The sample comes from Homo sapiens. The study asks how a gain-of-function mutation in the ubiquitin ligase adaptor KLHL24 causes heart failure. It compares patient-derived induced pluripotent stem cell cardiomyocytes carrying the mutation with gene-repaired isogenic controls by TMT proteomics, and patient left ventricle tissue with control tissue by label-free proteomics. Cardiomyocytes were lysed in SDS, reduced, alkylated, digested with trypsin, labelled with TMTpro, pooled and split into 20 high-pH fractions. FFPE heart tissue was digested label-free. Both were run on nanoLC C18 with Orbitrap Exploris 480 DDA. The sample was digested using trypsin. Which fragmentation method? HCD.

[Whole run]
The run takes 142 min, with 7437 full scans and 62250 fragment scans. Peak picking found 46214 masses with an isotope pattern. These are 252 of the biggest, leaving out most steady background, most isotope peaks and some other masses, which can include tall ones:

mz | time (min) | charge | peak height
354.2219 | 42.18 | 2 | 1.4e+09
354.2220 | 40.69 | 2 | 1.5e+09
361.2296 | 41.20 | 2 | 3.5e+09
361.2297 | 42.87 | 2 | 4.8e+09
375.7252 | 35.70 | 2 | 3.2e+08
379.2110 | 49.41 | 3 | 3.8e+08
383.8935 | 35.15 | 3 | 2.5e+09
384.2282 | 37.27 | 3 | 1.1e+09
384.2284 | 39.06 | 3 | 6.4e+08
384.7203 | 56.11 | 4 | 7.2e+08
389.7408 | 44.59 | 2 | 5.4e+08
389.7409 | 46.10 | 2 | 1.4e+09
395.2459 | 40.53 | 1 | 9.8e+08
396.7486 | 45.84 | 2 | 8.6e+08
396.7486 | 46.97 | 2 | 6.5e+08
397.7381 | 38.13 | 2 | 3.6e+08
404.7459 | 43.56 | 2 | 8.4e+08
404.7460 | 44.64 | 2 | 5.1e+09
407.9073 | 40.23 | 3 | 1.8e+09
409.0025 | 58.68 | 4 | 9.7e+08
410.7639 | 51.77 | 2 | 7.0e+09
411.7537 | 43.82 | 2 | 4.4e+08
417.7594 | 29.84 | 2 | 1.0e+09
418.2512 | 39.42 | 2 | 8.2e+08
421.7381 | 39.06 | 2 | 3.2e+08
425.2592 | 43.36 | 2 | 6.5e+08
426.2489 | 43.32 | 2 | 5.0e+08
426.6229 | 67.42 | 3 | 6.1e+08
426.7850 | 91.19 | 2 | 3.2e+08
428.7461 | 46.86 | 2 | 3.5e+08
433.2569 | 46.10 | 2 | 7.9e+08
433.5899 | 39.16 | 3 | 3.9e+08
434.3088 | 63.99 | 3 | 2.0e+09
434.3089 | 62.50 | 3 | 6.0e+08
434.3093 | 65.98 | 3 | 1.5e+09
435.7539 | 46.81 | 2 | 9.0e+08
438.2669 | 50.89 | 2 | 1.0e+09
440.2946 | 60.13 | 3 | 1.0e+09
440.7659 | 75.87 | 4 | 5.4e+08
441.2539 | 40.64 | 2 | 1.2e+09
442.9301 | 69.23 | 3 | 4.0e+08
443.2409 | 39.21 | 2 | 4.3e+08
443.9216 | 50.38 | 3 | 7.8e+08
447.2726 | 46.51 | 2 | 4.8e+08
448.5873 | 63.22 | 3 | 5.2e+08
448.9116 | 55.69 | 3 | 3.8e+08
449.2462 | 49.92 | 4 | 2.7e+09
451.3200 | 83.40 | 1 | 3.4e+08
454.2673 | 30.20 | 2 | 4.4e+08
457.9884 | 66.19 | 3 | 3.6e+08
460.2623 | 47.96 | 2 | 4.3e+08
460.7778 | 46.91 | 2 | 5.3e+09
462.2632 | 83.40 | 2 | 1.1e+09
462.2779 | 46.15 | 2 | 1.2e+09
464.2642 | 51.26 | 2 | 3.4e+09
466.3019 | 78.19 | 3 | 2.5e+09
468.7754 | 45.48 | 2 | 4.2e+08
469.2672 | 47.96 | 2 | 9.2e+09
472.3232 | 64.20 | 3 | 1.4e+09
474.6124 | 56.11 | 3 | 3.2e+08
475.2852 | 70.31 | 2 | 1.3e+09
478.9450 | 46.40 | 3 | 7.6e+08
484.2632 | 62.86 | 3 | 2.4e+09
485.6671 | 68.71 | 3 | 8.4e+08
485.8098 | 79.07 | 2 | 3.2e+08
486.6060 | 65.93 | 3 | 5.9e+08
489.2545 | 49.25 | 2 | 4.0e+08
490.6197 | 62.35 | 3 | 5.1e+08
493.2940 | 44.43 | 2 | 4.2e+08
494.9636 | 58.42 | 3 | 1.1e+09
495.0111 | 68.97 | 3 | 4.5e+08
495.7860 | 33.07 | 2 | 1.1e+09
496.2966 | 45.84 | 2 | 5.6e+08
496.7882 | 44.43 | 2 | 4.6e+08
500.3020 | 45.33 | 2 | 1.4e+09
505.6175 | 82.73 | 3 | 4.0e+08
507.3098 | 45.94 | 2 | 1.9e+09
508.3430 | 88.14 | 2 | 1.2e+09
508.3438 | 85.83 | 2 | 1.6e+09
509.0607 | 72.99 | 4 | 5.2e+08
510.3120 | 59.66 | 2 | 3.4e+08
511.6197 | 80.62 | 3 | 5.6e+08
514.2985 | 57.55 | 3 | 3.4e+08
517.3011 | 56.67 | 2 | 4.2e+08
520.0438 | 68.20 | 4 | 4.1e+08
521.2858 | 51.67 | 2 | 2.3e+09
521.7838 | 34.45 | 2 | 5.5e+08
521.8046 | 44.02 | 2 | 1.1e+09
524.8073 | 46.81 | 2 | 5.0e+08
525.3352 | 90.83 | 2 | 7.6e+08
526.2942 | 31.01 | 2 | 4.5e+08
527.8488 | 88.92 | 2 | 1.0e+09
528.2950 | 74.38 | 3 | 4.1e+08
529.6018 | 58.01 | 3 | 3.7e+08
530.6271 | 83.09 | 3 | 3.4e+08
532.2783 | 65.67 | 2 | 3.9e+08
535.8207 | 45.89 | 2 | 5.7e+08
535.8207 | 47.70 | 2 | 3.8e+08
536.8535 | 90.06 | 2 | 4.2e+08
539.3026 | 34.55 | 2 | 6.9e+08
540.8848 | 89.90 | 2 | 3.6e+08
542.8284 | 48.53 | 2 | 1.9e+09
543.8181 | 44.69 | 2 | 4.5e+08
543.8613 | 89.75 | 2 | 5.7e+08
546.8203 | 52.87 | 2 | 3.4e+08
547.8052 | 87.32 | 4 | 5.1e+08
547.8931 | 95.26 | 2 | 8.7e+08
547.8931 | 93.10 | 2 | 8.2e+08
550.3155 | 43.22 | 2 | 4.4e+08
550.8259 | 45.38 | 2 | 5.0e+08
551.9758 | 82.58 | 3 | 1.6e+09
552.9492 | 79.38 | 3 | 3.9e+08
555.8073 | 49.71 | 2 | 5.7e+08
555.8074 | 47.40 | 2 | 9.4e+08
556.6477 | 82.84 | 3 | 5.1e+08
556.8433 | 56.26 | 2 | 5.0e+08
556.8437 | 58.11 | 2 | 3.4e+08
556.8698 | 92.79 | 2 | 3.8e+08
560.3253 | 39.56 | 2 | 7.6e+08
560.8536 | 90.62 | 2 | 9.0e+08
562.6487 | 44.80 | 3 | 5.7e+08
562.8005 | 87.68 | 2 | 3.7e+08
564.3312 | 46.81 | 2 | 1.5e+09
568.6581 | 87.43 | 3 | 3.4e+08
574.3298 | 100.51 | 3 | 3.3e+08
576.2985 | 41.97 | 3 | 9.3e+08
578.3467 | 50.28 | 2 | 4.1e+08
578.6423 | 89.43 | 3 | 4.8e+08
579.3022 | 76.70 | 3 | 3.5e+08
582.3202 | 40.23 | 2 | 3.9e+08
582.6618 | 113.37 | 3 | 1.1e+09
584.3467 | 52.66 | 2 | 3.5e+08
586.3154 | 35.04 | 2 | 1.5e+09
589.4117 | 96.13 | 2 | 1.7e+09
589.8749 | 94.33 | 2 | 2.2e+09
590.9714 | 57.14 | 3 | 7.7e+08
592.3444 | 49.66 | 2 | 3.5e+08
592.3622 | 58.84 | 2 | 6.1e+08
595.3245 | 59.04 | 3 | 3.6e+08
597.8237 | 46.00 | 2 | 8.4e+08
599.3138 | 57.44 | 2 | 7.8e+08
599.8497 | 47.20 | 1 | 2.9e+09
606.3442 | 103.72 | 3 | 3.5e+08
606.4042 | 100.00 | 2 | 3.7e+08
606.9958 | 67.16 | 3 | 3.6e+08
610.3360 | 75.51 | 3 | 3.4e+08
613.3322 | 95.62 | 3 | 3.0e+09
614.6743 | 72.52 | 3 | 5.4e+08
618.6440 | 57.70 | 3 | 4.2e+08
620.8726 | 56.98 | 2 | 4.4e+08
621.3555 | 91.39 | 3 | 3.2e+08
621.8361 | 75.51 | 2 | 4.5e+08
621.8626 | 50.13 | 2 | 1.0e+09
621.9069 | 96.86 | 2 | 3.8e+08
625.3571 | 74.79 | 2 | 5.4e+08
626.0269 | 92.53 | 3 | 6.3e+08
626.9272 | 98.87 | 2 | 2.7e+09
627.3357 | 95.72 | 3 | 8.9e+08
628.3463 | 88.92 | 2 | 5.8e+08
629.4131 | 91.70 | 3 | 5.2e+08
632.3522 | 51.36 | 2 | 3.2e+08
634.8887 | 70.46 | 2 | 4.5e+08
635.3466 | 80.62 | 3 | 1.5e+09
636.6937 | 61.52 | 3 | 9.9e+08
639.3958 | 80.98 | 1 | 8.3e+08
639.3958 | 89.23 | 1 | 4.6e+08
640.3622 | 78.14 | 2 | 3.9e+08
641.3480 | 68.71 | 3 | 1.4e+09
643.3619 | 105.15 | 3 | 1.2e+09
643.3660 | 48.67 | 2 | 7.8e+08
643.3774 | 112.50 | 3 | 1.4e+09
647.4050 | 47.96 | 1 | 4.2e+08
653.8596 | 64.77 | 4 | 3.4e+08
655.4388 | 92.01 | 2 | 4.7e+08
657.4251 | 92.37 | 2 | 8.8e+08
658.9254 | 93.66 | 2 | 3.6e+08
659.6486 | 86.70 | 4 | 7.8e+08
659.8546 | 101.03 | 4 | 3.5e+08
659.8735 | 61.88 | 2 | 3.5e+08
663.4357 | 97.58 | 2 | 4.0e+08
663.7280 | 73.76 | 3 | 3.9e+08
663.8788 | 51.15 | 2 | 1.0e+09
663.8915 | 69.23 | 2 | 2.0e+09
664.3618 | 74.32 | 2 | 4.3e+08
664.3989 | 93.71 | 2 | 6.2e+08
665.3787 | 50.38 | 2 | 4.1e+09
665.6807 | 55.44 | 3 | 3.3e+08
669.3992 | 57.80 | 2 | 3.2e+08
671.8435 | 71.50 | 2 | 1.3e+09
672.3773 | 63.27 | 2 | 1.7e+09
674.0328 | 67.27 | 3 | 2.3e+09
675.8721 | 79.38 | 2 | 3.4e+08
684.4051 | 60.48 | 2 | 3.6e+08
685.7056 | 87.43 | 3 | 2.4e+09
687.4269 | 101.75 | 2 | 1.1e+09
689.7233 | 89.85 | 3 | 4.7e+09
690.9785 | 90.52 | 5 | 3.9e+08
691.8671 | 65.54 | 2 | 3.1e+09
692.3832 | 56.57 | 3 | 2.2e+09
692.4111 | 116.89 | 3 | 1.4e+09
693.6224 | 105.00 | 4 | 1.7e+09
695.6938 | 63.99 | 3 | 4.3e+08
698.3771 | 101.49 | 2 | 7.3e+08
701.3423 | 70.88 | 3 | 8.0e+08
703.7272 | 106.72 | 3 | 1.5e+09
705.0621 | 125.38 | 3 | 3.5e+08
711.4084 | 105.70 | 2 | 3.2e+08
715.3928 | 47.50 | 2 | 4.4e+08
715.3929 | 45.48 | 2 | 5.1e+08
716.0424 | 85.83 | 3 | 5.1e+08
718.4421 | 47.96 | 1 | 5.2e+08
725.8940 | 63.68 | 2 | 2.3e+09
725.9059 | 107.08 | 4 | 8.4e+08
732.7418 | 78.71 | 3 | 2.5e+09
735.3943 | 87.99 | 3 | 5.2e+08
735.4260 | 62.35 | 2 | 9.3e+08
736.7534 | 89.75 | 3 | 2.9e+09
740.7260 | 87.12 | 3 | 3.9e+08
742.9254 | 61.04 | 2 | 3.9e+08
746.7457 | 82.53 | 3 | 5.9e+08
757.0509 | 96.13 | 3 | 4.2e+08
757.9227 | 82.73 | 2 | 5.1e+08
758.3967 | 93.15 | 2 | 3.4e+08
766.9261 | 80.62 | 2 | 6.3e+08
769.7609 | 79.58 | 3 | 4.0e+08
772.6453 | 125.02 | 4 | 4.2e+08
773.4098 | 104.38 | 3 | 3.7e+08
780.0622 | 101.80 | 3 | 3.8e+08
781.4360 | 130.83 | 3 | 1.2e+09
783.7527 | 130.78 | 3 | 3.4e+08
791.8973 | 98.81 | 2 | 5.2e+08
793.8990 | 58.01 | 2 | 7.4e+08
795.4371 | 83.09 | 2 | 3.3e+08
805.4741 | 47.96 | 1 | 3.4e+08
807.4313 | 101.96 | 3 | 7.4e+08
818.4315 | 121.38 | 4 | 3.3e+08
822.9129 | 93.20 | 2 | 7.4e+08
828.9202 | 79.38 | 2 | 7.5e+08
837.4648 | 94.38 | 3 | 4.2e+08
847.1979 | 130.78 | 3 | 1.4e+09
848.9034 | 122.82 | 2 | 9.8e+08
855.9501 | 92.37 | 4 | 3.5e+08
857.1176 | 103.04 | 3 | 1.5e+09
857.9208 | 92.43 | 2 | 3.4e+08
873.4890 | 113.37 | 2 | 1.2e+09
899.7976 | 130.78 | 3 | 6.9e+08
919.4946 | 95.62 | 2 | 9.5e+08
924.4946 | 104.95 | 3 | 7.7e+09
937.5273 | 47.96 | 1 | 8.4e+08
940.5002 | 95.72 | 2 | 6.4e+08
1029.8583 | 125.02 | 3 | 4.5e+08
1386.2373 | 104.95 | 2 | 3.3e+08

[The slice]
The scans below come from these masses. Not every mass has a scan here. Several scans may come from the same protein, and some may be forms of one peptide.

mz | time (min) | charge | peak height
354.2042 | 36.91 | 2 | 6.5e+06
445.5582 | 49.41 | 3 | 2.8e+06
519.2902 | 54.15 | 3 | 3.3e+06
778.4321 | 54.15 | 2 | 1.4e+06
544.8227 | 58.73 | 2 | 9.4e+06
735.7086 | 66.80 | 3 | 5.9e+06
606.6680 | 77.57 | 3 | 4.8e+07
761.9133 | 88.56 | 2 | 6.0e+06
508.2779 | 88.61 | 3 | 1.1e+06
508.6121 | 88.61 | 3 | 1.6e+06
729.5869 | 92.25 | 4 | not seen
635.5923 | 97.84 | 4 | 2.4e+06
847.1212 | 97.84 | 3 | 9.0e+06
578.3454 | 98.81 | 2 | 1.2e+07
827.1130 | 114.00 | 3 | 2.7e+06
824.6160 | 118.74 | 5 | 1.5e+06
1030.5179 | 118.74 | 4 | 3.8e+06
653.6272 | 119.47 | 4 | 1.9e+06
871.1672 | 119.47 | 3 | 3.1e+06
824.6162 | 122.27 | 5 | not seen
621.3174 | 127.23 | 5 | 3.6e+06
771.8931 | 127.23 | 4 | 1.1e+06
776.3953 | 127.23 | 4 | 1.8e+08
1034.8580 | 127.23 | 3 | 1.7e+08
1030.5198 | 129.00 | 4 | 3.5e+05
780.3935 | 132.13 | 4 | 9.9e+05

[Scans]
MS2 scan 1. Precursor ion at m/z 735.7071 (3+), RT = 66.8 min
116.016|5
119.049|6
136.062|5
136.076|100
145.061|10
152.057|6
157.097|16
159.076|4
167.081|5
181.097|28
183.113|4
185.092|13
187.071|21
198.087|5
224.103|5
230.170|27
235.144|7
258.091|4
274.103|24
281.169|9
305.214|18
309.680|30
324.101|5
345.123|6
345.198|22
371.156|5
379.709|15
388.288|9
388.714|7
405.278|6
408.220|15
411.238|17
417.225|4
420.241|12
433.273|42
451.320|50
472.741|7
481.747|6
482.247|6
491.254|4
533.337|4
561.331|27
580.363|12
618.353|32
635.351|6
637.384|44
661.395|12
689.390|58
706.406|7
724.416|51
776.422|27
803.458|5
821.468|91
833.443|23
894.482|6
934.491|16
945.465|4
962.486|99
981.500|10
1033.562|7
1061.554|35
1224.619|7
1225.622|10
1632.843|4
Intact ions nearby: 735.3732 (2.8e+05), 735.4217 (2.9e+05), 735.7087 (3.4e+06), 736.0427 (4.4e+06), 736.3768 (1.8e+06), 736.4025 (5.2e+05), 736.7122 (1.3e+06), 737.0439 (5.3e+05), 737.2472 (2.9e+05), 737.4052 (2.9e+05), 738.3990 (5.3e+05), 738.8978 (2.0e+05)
Assignments: 451.320 y1 | 580.363 y2 | 637.384 y3 | 724.416 y4 | 821.468 y5 | 411.238 y5^2+ | 981.500 y6 | 491.254 y6^2+ | 433.273 b1 | 561.331 b2 | 618.353 b3 | 689.390 b4 | 776.422 b5 | 833.443 b6 | 962.486 b7 | 1061.554 b8 | 1224.619 b9 | 706.406 y4-18 | 803.458 y5-18 | 482.247 y6-18^2+ | 1225.622 y8-18 | 945.465 b7-17 | 405.278 a1 | 533.337 a2 | 661.395 a4 | 934.491 a7 | 1033.562 a8 | 145.061 int SG | 157.097 int PS-28 | 159.076 int AS | 167.081 int PS-18 | 185.092 int PS | 187.071 int GE | 258.091 int C(cam)P | 274.103 int SGE | 324.101 int YC(cam) | 345.123 int C(cam)PS | 371.156 int PSGE | 136.076 Y immonium | 305.214 tag ion
Rank 1: (tmtpro)-QQGASGEVYC(cam)PSGEK(tmtpro)
Confidence: 99%

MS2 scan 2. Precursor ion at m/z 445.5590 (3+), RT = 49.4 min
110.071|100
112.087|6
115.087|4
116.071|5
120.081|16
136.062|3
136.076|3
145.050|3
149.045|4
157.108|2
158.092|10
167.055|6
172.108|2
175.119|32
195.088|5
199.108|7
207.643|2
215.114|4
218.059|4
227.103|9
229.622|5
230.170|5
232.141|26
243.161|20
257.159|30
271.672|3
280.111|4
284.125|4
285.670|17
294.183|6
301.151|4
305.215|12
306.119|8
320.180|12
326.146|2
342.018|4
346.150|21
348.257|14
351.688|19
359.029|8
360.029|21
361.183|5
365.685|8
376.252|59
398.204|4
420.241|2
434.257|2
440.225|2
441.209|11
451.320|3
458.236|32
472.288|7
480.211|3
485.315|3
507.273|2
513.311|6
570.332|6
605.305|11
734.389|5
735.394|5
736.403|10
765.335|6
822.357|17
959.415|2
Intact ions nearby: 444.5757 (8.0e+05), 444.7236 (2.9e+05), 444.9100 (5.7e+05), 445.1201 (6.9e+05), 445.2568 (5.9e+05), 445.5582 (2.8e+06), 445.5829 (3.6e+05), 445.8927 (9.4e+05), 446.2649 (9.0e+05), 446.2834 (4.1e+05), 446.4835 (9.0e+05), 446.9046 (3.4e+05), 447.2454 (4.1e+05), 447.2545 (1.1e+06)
Assignments: 175.119 y1 | 232.141 y2 | 361.183 y3 | 458.236 y4 | 229.622 y4^2+ | 605.305 y5 | 765.335 y6 | 822.357 y7 | 959.415 y8 | 480.211 y8^2+ | 376.252 b1 | 513.311 b2 | 257.159 b2^2+ | 570.332 b3 | 285.670 b3^2+ | 365.685 b4^2+ | 157.108 y1-18 | 158.092 y1-17 | 215.114 y2-17 | 440.225 y4-18 | 441.209 y4-17 | 348.257 a1 | 485.315 a2 | 195.088 int HG | 199.108 int PE-28 | 218.059 int GC(cam) | 227.103 int PE | 284.125 int PEG | 110.071 H immonium | 112.087 R-17 immonium | 120.081 F immonium | 305.215 tag ion
Rank 1: (tmtpro)-AHGC(cam)FPEGR
Confidence: 99%

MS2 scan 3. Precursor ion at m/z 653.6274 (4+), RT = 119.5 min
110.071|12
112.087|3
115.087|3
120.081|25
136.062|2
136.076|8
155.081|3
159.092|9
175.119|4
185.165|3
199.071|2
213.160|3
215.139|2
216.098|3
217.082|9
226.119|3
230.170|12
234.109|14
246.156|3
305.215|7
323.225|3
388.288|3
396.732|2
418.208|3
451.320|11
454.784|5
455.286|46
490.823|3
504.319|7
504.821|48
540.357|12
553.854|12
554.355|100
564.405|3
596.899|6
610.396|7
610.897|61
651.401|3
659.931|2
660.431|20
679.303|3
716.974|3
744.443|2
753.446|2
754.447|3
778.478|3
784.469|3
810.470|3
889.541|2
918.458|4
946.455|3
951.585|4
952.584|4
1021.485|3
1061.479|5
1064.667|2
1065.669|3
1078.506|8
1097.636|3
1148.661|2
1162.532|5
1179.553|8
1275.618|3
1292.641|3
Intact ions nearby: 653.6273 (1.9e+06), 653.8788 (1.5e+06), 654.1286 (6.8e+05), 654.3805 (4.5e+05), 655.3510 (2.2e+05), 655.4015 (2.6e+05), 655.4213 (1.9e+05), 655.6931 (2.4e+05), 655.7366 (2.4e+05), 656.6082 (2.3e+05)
Assignments: 234.109 y2 | 679.303 y7 | 418.208 y8^2+ | 1021.485 y9 | 1078.506 y10 | 1179.553 y11 | 1292.641 y12 | 455.286 b3^2+ | 504.821 b4^2+ | 554.355 b5^2+ | 610.897 b6^2+ | 660.431 b7^2+ | 716.974 b8^2+ | 744.443 b16^3+ | 216.098 y2-18 | 217.082 y2-17 | 1061.479 y10-17 | 1162.532 y11-17 | 1275.618 y12-17 | 155.081 int PG | 185.165 int VI-28 | 213.160 int VI | 215.139 int LT | 112.087 R-17 immonium | 120.081 F immonium | 159.092 W immonium | 305.215 tag ion
Rank 1: (tmtpro)-K(tmtpro)GDVVIVLTGWRPGSGFTN
Confidence: 99%

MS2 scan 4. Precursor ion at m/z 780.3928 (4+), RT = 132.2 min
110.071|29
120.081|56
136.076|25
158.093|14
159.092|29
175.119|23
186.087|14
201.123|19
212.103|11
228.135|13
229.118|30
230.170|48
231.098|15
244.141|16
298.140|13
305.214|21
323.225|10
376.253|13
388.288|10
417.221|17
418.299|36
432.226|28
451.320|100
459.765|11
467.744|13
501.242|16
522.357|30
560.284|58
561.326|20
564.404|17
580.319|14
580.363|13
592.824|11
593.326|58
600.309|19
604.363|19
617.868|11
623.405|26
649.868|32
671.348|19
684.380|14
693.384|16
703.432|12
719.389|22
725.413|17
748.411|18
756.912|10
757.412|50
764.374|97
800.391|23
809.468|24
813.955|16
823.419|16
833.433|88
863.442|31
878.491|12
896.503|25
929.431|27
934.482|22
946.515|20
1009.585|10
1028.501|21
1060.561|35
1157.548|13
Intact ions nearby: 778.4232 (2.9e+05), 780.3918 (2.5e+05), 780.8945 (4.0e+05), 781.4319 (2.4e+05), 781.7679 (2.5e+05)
Assignments: 451.320 y1 | 522.357 y2 | 623.405 y3 | 809.468 y5 | 896.503 y6 | 1009.585 y7 | 376.253 b1 | 764.374 b5 | 863.442 b6 | 934.482 b7 | 878.491 y6-18 | 305.214 tag ion
Rank 1: (tmtpro)-AEGSDVANAVLDGADC(cam)IM(ox)LSGETAK(tmtpro)
Confidence: 90%

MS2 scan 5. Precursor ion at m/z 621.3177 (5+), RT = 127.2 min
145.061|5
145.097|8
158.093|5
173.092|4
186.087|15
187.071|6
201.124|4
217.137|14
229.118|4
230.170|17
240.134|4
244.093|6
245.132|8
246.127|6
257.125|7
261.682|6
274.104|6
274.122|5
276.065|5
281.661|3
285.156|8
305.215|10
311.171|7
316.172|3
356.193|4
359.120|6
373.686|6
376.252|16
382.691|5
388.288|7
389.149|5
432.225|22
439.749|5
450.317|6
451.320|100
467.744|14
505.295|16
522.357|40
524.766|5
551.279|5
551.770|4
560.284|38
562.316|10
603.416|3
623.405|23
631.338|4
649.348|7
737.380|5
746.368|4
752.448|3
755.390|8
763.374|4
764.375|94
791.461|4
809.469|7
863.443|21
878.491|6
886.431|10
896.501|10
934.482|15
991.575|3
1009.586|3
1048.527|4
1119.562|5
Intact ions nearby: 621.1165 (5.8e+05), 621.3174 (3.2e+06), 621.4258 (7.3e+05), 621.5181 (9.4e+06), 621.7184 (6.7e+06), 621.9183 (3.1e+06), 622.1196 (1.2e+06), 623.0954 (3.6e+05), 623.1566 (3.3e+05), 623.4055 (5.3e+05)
Against scan 4, the neutral mass is about 15.99 Da lighter. Shared peaks include scan 4's b6, b7, y1, y2, y3, y5, y6 and y7.
Assignments: 451.320 y1 | 522.357 y2 | 261.682 y2^2+ | 623.405 y3 | 752.448 y4 | 809.469 y5 | 896.501 y6 | 1009.586 y7 | 886.431 y14^2+ | 376.252 b1 | 505.295 b2 | 562.316 b3 | 649.348 b4 | 764.375 b5 | 863.443 b6 | 934.482 b7 | 1048.527 b8 | 1119.562 b9 | 791.461 y5-18 | 878.491 y6-18 | 439.749 y6-18^2+ | 991.575 y7-18 | 631.338 b4-18 | 746.368 b5-18 | 145.061 int GS | 145.097 int TA-28 | 158.093 int AN-28 | 173.092 int TA | 186.087 int AN | 187.071 int EG | 201.124 int LS | 217.137 int IM-28 | 229.118 int LD | 244.093 int DGA | 245.132 int IM | 246.127 int C(cam)I-28 | 257.125 int ANA | 274.104 int EGS | 274.122 int C(cam)I | 276.065 int DC(cam) | 285.156 int VAN | 356.193 int VANA | 359.120 int DGAD | 389.149 int DC(cam)I | 305.215 tag ion
Rank 1: (tmtpro)-AEGSDVANAVLDGADC(cam)IMLSGETAK(tmtpro)
Confidence: 99%

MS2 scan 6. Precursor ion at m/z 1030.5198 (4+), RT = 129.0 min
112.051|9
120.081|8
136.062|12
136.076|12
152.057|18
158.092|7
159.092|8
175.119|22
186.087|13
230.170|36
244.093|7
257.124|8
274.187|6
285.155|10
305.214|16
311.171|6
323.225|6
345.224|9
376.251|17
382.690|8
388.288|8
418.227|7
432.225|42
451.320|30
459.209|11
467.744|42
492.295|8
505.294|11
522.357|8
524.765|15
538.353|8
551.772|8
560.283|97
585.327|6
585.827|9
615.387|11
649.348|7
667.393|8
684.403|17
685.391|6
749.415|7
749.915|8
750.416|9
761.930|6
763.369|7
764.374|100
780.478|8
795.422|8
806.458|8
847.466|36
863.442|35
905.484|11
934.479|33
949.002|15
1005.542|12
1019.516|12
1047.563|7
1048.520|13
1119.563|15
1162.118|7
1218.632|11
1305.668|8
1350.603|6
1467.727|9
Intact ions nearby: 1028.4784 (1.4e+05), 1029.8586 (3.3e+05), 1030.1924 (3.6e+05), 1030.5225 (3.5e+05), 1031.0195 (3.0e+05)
Compared with scan 4, this peptide measures about 1000.51 Da heavier. Recurring here: scan 4's b1, b5, b6 and b7.
Assignments: 175.119 y1 | 274.187 y2 | 345.224 y3 | 684.403 y6 | 847.466 y7 | 1019.516 y9 | 761.930 y11^2+ | 905.484 y14^2+ | 949.002 y15^2+ | 1005.542 y16^2+ | 376.251 b1 | 505.294 b2 | 649.348 b4 | 764.374 b5 | 863.442 b6 | 934.479 b7 | 1048.520 b8 | 1119.563 b9 | 1218.632 b10 | 158.092 y1-17 | 186.087 int AN | 244.093 int DGA | 257.124 int ANA | 285.155 int VAN | 136.076 Y immonium | 305.214 tag ion
Rank 1: (tmtpro)-AEGSDVANAVLDGADC(cam)IM(ox)LSGETAK(tmtpro)GDYPLEAVR
Confidence: 99%

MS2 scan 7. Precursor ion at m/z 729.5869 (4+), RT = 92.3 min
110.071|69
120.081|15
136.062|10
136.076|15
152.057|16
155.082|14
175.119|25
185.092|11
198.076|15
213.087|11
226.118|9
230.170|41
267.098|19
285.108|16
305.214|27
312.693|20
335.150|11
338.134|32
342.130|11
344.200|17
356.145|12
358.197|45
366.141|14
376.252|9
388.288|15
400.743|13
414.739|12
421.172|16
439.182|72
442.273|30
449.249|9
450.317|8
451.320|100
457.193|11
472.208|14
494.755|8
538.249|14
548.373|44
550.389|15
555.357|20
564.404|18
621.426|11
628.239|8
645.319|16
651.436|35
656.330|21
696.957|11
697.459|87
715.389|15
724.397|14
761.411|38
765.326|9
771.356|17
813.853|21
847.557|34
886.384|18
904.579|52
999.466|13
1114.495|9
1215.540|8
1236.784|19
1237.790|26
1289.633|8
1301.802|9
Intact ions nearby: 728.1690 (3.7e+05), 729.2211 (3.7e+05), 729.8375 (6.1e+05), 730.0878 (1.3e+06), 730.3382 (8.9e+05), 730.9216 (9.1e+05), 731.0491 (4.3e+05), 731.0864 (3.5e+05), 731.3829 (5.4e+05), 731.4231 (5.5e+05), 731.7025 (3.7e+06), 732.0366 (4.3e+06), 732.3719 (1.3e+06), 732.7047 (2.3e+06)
Assignments: 175.119 y1 | 335.150 y2 | 472.208 y3 | 656.330 y5 | 771.356 y6 | 886.384 y7 | 999.466 y8 | 1114.495 y9 | 1215.540 y10 | 765.326 y13^2+ | 813.853 y14^2+ | 442.273 b1 | 555.357 b2 | 715.389 b3 | 358.197 b3^2+ | 414.739 b4^2+ | 494.755 b5^2+ | 1289.633 b8 | 645.319 b8^2+ | 628.239 int PPGC(cam)TD | 110.071 H immonium | 305.214 tag ion
Rank 1: (tmtpro)-HLC(cam)IC(cam)SVDPPGC(cam)TDIDDALHC(cam)R
Confidence: 99%

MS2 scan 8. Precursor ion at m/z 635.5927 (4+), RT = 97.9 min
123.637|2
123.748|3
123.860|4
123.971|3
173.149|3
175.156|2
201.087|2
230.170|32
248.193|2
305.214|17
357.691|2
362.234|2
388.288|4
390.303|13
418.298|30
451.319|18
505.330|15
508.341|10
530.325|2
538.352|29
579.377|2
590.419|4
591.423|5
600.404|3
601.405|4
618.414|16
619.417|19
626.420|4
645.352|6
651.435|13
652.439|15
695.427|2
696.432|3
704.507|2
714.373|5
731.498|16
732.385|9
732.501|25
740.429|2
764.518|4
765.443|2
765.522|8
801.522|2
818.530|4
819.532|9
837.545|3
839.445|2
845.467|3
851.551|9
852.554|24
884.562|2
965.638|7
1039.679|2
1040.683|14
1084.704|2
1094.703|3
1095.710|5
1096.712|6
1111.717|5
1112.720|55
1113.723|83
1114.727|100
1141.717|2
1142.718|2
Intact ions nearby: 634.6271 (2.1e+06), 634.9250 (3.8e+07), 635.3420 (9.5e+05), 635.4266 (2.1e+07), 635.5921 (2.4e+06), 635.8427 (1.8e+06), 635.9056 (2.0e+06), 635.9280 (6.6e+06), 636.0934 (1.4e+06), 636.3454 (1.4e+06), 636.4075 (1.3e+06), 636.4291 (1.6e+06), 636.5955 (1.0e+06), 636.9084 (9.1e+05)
Assignments: 451.319 y1 | 508.341 y2 | 579.377 y3 | 765.443 y5 | 362.234 b1 | 530.325 b3 | 645.352 b4 | 732.385 b5 | 845.467 b6 | 714.373 b5-18 | 305.214 tag ion
Rank 1: (tmtpro)-GPADSLSTAAGAAELSAEGAGK(tmtpro)
Confidence: 90%

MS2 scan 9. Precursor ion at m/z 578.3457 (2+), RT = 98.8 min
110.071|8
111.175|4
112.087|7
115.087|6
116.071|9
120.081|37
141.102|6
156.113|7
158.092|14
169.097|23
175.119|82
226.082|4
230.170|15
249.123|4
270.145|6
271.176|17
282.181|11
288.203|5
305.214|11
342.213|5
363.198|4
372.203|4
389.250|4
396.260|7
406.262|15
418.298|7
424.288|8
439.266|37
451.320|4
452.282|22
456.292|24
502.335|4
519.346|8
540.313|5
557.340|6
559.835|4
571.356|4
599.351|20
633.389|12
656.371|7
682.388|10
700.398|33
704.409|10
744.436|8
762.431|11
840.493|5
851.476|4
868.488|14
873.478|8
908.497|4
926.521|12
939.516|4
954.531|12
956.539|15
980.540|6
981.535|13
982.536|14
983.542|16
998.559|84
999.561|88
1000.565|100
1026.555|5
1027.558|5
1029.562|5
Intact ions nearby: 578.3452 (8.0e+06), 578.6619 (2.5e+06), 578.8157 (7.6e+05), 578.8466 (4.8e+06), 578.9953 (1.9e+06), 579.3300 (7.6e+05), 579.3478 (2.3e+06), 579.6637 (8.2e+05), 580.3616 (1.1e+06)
Assignments: 175.119 y1 | 288.203 y2 | 456.292 y4 | 557.340 y5 | 704.409 y6 | 452.282 b1 | 599.351 b2 | 700.398 b3 | 868.488 b5 | 158.092 y1-17 | 271.176 y2-17 | 342.213 y3-17 | 439.266 y4-17 | 540.313 y5-17 | 682.388 b3-18 | 424.288 a1 | 571.356 a2 | 840.493 a5 | 270.145 int TPA | 282.181 int PAI | 112.087 R-17 immonium | 120.081 F immonium | 305.214 tag ion
Rank 1: (tmtpro)-FFTPAIR
Confidence: 99%

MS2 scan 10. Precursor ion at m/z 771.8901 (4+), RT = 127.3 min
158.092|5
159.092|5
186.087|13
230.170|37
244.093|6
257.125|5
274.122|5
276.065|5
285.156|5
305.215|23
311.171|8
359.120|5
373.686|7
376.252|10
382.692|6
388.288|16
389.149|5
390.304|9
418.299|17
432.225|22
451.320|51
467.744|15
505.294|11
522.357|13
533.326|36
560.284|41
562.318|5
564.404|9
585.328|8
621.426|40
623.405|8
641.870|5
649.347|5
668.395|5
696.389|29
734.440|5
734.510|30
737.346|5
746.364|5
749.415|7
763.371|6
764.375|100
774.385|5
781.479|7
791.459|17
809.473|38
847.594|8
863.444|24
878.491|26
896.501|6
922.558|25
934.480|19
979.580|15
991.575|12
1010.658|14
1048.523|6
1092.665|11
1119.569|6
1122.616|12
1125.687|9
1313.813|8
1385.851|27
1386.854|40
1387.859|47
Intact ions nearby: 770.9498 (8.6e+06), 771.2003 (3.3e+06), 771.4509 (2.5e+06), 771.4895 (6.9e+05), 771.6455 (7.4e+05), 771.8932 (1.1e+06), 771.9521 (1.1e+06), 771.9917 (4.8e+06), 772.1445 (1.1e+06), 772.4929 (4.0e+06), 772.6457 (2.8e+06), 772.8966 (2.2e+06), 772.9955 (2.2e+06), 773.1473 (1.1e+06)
Assignments: none made
Rank 1: none found

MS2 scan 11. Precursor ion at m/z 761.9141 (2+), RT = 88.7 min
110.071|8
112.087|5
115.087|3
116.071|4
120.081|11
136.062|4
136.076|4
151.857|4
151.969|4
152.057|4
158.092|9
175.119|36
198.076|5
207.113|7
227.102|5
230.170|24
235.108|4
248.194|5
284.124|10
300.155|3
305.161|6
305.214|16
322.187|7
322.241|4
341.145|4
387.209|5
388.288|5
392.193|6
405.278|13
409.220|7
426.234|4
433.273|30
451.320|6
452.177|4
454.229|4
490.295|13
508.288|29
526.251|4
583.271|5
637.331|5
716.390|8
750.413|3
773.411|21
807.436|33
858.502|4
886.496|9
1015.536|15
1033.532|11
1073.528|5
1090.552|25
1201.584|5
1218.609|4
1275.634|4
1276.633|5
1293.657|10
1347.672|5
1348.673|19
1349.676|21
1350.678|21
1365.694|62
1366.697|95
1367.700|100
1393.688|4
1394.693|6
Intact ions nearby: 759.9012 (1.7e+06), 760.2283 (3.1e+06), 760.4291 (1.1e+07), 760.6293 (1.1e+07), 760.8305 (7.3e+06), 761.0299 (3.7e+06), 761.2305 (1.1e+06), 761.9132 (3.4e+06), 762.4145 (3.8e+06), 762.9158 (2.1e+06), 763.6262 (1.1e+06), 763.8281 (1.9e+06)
Assignments: 175.119 y1 | 322.187 y2 | 409.220 y3 | 508.288 y4 | 637.331 y5 | 750.413 y6 | 807.436 y7 | 1033.532 y9 | 1090.552 y10 | 433.273 b1 | 490.295 b2 | 716.390 b4 | 773.411 b5 | 886.496 b6 | 1015.536 b7 | 158.092 y1-17 | 305.161 y2-17 | 392.193 y3-17 | 1073.528 y10-17 | 405.278 a1 | 858.502 a6 | 284.124 int GPE | 300.155 int EGL | 341.145 int GPEG | 526.251 int PEGLE | 112.087 R-17 immonium | 120.081 F immonium | 305.214 tag ion
Rank 1: (tmtpro)-QGPEGLEVSFR
Confidence: 99%

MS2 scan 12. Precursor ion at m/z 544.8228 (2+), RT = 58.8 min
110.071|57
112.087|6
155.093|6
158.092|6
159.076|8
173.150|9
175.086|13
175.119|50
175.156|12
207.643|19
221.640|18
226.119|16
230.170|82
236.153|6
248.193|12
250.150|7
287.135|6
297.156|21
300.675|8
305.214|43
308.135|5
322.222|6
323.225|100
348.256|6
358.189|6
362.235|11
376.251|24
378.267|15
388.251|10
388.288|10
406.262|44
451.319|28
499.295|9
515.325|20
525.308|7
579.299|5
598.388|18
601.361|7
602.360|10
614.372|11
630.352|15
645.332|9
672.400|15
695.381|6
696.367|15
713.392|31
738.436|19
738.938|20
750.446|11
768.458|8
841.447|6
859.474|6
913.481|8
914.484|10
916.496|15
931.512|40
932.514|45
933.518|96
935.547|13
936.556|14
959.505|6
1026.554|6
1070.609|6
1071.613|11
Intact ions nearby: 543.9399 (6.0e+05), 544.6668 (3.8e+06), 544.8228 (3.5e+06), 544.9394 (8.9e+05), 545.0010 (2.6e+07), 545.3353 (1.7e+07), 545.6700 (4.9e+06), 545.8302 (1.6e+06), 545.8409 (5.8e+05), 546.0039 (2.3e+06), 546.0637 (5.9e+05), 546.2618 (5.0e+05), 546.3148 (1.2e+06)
Assignments: 175.119 y1 | 713.392 y6 | 376.251 b1 | 601.361 b3 | 672.400 b4 | 158.092 y1-17 | 287.135 y2-17 | 695.381 y6-18 | 696.367 y6-17 | 768.458 b5-17 | 348.256 a1 | 112.087 R-17 immonium | 305.214 tag ion
Rank 1: (tmtpro)-APQALER
Confidence: 85%

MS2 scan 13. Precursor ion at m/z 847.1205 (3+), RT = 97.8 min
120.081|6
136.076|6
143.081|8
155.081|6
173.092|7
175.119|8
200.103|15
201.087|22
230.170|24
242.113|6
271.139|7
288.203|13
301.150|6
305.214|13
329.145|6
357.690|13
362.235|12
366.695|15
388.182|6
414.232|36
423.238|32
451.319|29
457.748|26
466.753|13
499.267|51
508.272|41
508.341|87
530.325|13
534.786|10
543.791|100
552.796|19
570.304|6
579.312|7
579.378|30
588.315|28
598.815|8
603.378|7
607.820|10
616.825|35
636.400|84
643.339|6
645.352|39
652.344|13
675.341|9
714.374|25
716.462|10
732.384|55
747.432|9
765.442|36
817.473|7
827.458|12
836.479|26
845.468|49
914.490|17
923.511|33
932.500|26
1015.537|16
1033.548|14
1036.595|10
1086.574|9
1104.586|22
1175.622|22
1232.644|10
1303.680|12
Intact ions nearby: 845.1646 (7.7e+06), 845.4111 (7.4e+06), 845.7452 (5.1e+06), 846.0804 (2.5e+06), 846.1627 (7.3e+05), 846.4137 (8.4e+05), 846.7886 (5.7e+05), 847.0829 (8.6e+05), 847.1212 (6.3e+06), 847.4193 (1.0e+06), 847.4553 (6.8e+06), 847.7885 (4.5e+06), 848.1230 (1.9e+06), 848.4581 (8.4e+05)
The same neutral mass as scan 8, in a different charge state and at about the same time. The peaks in common include that scan's b3, b4, b5, b6, y1, y2, y3 and y5.
Assignments: 451.319 y1 | 508.341 y2 | 579.378 y3 | 636.400 y4 | 765.442 y5 | 836.479 y6 | 923.511 y7 | 1036.595 y8 | 362.235 b1 | 530.325 b3 | 645.352 b4 | 732.384 b5 | 845.468 b6 | 932.500 b7 | 1033.548 b8 | 1104.586 b9 | 1175.622 b10 | 1232.644 b11 | 1303.680 b12 | 747.432 y5-18 | 714.374 b5-18 | 827.458 b6-18 | 914.490 b7-18 | 1015.537 b8-18 | 1086.574 b9-18 | 817.473 a6 | 143.081 int AA | 155.081 int TA-18 | 173.092 int TA | 200.103 int AAG | 201.087 int AE | 271.139 int AAGA | 301.150 int TAAG | 329.145 int GAAE | 305.214 tag ion
Rank 1: (tmtpro)-GPADSLSTAAGAAELSAEGAGK(tmtpro)
Confidence: 99%

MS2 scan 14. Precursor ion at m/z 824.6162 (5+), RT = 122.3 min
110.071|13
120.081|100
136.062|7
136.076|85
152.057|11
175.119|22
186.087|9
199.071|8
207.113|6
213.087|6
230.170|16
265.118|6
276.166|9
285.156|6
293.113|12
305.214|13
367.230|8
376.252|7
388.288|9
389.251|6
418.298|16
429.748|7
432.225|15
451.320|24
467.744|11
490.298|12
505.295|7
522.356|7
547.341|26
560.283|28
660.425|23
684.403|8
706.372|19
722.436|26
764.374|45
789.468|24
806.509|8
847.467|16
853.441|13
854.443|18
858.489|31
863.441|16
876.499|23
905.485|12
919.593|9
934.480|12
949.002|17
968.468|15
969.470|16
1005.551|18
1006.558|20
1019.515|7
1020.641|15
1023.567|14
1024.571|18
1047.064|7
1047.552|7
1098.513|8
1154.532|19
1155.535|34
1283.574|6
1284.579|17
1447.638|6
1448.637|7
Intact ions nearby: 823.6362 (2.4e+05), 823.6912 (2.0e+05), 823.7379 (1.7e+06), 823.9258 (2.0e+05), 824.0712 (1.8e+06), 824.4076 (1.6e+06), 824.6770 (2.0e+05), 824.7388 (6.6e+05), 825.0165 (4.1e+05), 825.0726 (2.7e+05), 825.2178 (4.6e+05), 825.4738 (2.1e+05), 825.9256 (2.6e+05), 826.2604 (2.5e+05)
Same neutral mass as scan 6, at another charge, but 7 min earlier. Recurring here: scan 6's b7, y1, y6, y7, y9, y14^2+, y15^2+ and y16^2+.
Assignments: 175.119 y1 | 684.403 y6 | 847.467 y7 | 1019.515 y9 | 905.485 y14^2+ | 949.002 y15^2+ | 1005.551 y16^2+ | 376.252 b1 | 505.295 b2 | 764.374 b5 | 863.441 b6 | 934.480 b7 | 285.156 int VAN | 136.076 Y immonium | 305.214 tag ion
Rank 1: (tmtpro)-AEGSDVANAVLDGADC(cam)IM(ox)LSGETAK(tmtpro)GDYPLEAVR
Confidence: 90%
Probably co-isolated: (tmtpro)-IEIESFYEGEDFSETLTR, charge 3, m/z 823.74; its peaks: 276.166 y2 | 389.251 y3 | 490.298 y4 | 547.341 b2 | 660.425 b3 | 706.372 y6 | 789.468 b4 | 853.441 y7 | 876.499 b5 | 968.468 y8 | 1023.567 b6 | 1154.532 y10 | 1283.574 y11

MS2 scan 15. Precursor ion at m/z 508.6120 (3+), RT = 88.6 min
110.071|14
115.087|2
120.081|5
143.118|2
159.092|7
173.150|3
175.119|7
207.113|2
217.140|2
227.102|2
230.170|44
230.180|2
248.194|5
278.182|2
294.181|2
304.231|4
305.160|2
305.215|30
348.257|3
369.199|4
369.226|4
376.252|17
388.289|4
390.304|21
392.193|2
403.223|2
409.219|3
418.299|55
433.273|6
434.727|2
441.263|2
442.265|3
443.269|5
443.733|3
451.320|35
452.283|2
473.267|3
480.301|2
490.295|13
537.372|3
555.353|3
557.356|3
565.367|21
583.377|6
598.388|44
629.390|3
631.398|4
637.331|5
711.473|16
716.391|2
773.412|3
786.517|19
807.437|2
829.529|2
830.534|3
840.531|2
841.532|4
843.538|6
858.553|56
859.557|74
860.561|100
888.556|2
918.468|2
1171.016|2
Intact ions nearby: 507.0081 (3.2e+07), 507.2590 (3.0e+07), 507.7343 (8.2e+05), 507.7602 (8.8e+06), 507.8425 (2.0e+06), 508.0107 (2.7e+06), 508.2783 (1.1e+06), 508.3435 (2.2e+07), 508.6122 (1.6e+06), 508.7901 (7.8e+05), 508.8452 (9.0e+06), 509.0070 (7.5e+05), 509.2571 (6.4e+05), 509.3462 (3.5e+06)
Assignments: 175.119 y1 | 409.219 y3 | 637.331 y5 | 807.437 y7 | 433.273 b1 | 490.295 b2 | 716.391 b4 | 773.412 b5 | 305.160 y2-17 | 392.193 y3-17 | 918.468 y8-18 | 473.267 b2-17 | 120.081 F immonium | 305.215 tag ion
Rank 1: (tmtpro)-QGPEGLEVSFR isolated at M+1
Confidence: 90%

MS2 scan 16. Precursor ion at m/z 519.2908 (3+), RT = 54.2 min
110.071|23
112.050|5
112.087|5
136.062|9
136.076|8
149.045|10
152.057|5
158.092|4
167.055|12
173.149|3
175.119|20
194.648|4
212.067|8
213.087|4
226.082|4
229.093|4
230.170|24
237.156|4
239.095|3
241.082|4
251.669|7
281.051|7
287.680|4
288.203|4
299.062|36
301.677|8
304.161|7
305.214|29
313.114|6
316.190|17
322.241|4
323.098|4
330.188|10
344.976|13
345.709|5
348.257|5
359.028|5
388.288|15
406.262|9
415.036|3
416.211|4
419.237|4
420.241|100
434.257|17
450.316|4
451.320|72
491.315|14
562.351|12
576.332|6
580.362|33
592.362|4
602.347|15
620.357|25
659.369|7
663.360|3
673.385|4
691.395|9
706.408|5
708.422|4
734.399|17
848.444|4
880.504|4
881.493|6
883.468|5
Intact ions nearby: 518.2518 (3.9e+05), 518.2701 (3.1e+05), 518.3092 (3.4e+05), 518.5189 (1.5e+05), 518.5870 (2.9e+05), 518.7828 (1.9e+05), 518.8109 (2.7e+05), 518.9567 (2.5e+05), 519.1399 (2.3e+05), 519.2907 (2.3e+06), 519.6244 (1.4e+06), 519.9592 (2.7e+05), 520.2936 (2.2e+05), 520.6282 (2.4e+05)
Assignments: 451.320 y1 | 580.362 y2 | 708.422 y3 | 420.241 b1 | 620.357 b3 | 734.399 b4 | 848.444 b5 | 562.351 y2-18 | 691.395 y3-17 | 345.709 y3-18^2+ | 602.347 b3-18 | 491.315 a2 | 592.362 a3 | 706.408 a4 | 229.093 int NN | 305.214 tag ion
Rank 1: (tmtpro)-DVTNNQEK(tmtpro)
Confidence: 99%

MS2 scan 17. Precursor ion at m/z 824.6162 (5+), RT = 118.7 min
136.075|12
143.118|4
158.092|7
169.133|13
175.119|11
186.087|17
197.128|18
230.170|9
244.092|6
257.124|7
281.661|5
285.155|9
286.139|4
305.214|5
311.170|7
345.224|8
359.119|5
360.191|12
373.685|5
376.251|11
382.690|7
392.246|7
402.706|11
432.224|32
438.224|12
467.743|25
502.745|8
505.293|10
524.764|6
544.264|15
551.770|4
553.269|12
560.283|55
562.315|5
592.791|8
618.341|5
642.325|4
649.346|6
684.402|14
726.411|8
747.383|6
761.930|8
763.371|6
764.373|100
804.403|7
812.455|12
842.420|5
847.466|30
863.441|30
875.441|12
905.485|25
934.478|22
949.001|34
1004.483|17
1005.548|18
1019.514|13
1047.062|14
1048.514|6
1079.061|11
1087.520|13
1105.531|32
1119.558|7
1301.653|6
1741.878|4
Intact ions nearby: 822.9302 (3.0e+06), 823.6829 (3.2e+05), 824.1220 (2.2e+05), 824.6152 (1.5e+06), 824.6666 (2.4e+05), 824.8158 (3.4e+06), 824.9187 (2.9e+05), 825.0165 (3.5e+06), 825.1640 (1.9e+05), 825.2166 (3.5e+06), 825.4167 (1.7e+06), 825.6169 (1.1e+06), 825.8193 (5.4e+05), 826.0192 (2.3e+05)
Same precursor as scan 14, but 4 min earlier. Shared peaks include that scan's b7, y1, y6, y7, y9, y14^2+, y15^2+ and y16^2+.
Assignments: 175.119 y1 | 345.224 y3 | 684.402 y6 | 847.466 y7 | 1019.514 y9 | 726.411 y10^2+ | 761.930 y11^2+ | 812.455 y12^2+ | 905.485 y14^2+ | 949.001 y15^2+ | 1005.548 y16^2+ | 1079.061 y17^2+ | 376.251 b1 | 505.293 b2 | 562.315 b3 | 649.346 b4 | 764.373 b5 | 863.441 b6 | 934.478 b7 | 1048.514 b8 | 1119.558 b9 | 158.092 y1-17 | 1047.062 y17-64^2+ | 186.087 int AN | 244.092 int DGA | 257.124 int ANA | 285.155 int VAN | 286.139 int DVA | 359.119 int DGAD | 136.075 Y immonium | 305.214 tag ion
Rank 1: (tmtpro)-AEGSDVANAVLDGADC(cam)IM(ox)LSGETAK(tmtpro)GDYPLEAVR
Confidence: 99%

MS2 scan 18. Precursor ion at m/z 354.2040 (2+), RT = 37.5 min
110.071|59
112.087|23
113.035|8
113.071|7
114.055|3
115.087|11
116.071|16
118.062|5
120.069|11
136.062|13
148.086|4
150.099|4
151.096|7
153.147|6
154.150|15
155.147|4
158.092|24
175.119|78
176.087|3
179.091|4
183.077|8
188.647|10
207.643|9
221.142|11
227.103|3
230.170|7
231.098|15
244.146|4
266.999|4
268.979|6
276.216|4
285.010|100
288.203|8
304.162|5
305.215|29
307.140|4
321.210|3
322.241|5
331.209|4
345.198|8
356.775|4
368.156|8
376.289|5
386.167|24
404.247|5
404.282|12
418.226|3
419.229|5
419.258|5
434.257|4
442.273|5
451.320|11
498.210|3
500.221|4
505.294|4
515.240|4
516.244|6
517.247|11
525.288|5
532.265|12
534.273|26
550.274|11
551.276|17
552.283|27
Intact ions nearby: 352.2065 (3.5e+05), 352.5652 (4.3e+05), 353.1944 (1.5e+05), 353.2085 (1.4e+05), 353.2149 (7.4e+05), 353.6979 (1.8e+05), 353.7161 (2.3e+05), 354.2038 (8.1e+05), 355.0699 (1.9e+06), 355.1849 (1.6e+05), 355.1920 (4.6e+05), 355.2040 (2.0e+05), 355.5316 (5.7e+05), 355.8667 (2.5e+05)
Assignments: none made
Rank 1: no confident match

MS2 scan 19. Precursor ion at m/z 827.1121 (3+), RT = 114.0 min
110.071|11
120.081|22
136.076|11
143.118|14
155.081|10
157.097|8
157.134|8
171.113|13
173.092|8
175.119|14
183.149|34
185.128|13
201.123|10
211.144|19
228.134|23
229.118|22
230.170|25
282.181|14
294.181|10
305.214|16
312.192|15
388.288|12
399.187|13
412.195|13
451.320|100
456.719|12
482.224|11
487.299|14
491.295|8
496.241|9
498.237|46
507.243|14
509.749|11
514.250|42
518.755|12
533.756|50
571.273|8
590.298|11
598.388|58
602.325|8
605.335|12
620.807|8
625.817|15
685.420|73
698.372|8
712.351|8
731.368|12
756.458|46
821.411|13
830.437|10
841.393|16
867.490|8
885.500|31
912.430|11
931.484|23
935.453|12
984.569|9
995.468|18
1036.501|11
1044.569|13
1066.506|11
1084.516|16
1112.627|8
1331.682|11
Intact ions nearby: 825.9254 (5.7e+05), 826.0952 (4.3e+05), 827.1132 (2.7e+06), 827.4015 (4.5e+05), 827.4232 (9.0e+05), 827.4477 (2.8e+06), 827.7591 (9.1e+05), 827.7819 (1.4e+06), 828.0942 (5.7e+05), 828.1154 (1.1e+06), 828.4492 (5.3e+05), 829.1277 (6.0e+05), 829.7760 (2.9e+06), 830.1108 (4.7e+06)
Assignments: 451.320 y1 | 598.388 y2 | 685.420 y3 | 756.458 y4 | 885.500 y5 | 984.569 y6 | 1112.627 y8 | 185.128 b2 | 282.181 b3 | 698.372 b7 | 867.490 y5-18 | 157.134 a2 | 228.134 int AVG | 294.181 int PIT-18 | 312.192 int PIT | 399.187 int PTEA | 514.250 int PITSD | 571.273 int PTEATA | 120.081 F immonium | 305.214 tag ion
Rank 1: LAPITSDPTEATAVGAVEASFK(tmtpro)
Confidence: 90%

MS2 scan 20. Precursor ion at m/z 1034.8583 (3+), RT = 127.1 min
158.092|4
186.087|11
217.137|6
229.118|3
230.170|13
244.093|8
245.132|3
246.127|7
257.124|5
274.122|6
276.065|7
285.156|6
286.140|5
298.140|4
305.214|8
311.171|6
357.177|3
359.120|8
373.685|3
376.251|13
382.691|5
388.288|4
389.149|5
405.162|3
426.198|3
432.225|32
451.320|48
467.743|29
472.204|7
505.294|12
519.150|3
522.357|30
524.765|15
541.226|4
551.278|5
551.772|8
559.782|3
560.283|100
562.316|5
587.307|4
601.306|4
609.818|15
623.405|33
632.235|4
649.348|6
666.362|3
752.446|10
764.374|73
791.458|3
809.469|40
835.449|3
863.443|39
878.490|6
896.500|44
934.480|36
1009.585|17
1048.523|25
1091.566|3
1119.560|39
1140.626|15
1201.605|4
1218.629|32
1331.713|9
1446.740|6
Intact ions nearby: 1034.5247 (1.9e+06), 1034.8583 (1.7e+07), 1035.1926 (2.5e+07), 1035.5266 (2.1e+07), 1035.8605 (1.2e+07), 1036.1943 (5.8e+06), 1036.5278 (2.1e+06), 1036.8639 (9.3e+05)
Same neutral mass as scan 5, at another charge and at about the same time. The peaks in common include that scan's b9, y1, y2, y3, y4, y5, y6 and y7.
Assignments: 451.320 y1 | 522.357 y2 | 623.405 y3 | 752.446 y4 | 809.469 y5 | 896.500 y6 | 1009.585 y7 | 1140.626 y8 | 376.251 b1 | 505.294 b2 | 562.316 b3 | 649.348 b4 | 764.374 b5 | 863.443 b6 | 934.480 b7 | 1048.523 b8 | 1119.560 b9 | 1218.629 b10 | 1331.713 b11 | 1446.740 b12 | 791.458 y5-18 | 878.490 y6-18 | 1201.605 b10-17 | 835.449 a6 | 1091.566 a9 | 158.092 int AN-28 | 186.087 int AN | 217.137 int IM-28 | 229.118 int LD | 244.093 int DGA | 245.132 int IM | 246.127 int C(cam)I-28 | 257.124 int ANA | 274.122 int C(cam)I | 276.065 int DC(cam) | 285.156 int VAN | 286.140 int DVA | 357.177 int LDGA | 359.120 int DGAD | 389.149 int DC(cam)I | 405.162 int C(cam)IM | 305.214 tag ion
Rank 1: (tmtpro)-AEGSDVANAVLDGADC(cam)IMLSGETAK(tmtpro)
Confidence: 99%

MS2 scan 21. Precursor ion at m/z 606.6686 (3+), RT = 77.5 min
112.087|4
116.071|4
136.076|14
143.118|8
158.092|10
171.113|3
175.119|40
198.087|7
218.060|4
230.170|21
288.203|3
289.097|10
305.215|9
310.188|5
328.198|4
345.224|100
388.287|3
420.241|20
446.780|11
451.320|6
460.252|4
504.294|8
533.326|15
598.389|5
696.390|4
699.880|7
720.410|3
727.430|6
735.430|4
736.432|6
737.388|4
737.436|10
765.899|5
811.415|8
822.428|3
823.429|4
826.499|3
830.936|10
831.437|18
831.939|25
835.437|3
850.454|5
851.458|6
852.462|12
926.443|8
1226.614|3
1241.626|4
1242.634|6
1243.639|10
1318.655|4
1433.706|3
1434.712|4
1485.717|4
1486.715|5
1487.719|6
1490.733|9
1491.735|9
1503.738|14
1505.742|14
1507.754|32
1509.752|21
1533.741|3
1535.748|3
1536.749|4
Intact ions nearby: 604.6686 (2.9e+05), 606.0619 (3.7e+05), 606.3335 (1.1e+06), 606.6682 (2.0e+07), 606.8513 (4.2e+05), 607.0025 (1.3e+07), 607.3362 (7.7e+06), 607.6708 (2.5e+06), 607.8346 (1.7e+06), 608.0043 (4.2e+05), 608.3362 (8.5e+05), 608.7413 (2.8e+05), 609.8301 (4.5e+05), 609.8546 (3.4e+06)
Assignments: 175.119 y1 | 288.203 y2 | 345.224 y3 | 460.252 y4 | 446.780 y5^2+ | 504.294 y6^2+ | 699.880 y9^2+ | 420.241 b1 | 533.326 b2 | 696.390 b3 | 811.415 b4 | 926.443 b5 | 737.388 b7^2+ | 765.899 b8^2+ | 158.092 y1-17 | 328.198 y3-17 | 143.118 int GL-28 | 171.113 int GL | 112.087 R-17 immonium | 136.076 Y immonium | 305.215 tag ion
Rank 1: (tmtpro)-DLYDDK(tmtpro)DGLR
Confidence: 99%

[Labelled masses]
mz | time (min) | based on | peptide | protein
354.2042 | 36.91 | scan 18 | not assigned | -
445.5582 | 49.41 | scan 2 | (tmtpro)-AHGC(cam)FPEGR | IRF2BP2
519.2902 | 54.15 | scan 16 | (tmtpro)-DVTNNQEK(tmtpro) | DIS3
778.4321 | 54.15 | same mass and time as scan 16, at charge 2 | (tmtpro)-DVTNNQEK(tmtpro) | DIS3
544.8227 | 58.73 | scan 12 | (tmtpro)-APQALER | IRF2BP2
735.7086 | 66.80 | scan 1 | (tmtpro)-QQGASGEVYC(cam)PSGEK(tmtpro) | IRF2BP2
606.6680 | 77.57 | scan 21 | (tmtpro)-DLYDDK(tmtpro)DGLR | SF3A3
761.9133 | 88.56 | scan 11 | (tmtpro)-QGPEGLEVSFR | RNASEH2C
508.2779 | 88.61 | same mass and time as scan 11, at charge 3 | (tmtpro)-QGPEGLEVSFR | RNASEH2C
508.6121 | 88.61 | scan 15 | (tmtpro)-QGPEGLEVSFR isolated at M+1 | RNASEH2C
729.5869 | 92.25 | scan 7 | (tmtpro)-HLC(cam)IC(cam)SVDPPGC(cam)TDIDDALHC(cam)R | DIS3
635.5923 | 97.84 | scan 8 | (tmtpro)-GPADSLSTAAGAAELSAEGAGK(tmtpro) | IRF2BP2
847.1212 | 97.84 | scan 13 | (tmtpro)-GPADSLSTAAGAAELSAEGAGK(tmtpro) | IRF2BP2
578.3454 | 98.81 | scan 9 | (tmtpro)-FFTPAIR | RNASEH2C
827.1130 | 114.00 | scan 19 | LAPITSDPTEATAVGAVEASFK(tmtpro) | PKM
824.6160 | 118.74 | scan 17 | (tmtpro)-AEGSDVANAVLDGADC(cam)IM(ox)LSGETAK(tmtpro)GDYPLEAVR | PKM
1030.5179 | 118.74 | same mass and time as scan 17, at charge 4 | (tmtpro)-AEGSDVANAVLDGADC(cam)IM(ox)LSGETAK(tmtpro)GDYPLEAVR | PKM
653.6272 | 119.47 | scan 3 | (tmtpro)-K(tmtpro)GDVVIVLTGWRPGSGFTN | PKM
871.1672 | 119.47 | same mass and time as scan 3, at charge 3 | (tmtpro)-K(tmtpro)GDVVIVLTGWRPGSGFTN | PKM
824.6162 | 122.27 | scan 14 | (tmtpro)-AEGSDVANAVLDGADC(cam)IM(ox)LSGETAK(tmtpro)GDYPLEAVR | PKM
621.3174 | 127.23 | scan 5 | (tmtpro)-AEGSDVANAVLDGADC(cam)IMLSGETAK(tmtpro) | PKM
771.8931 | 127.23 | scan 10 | not assigned | -
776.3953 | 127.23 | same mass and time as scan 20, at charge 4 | (tmtpro)-AEGSDVANAVLDGADC(cam)IMLSGETAK(tmtpro) | PKM
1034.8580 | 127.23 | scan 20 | (tmtpro)-AEGSDVANAVLDGADC(cam)IMLSGETAK(tmtpro) | PKM
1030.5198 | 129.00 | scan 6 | (tmtpro)-AEGSDVANAVLDGADC(cam)IM(ox)LSGETAK(tmtpro)GDYPLEAVR | PKM
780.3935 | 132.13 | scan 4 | (tmtpro)-AEGSDVANAVLDGADC(cam)IM(ox)LSGETAK(tmtpro) | PKM

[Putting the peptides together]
- Scans 1, 2, 8, 12 and 13: 4 peptides of Interferon regulatory factor 2-binding protein 2 (IRF2BP2, Q7Z5L9). These scans cover residues 62-70, 110-116, 268-289 and 540-554 of its 587 residues.
- Scans 3, 4, 5, 6, 14, 17, 19 and 20: 4 peptides of Pyruvate kinase PKM (PKM, P14618). These scans cover residues 343-376, 401-422 and 505-523 of its 531 residues.
- Scans 7 and 16: 2 peptides of Exosome complex exonuclease RRP44 (DIS3, Q9Y2L1). These scans cover residues 111-118 and 472-493 of its 958 residues.
- Scans 9, 11 and 15: 2 peptides of Ribonuclease H2 subunit C (RNASEH2C, Q8TDP1). These scans cover residues 47-64 of its 164 residues.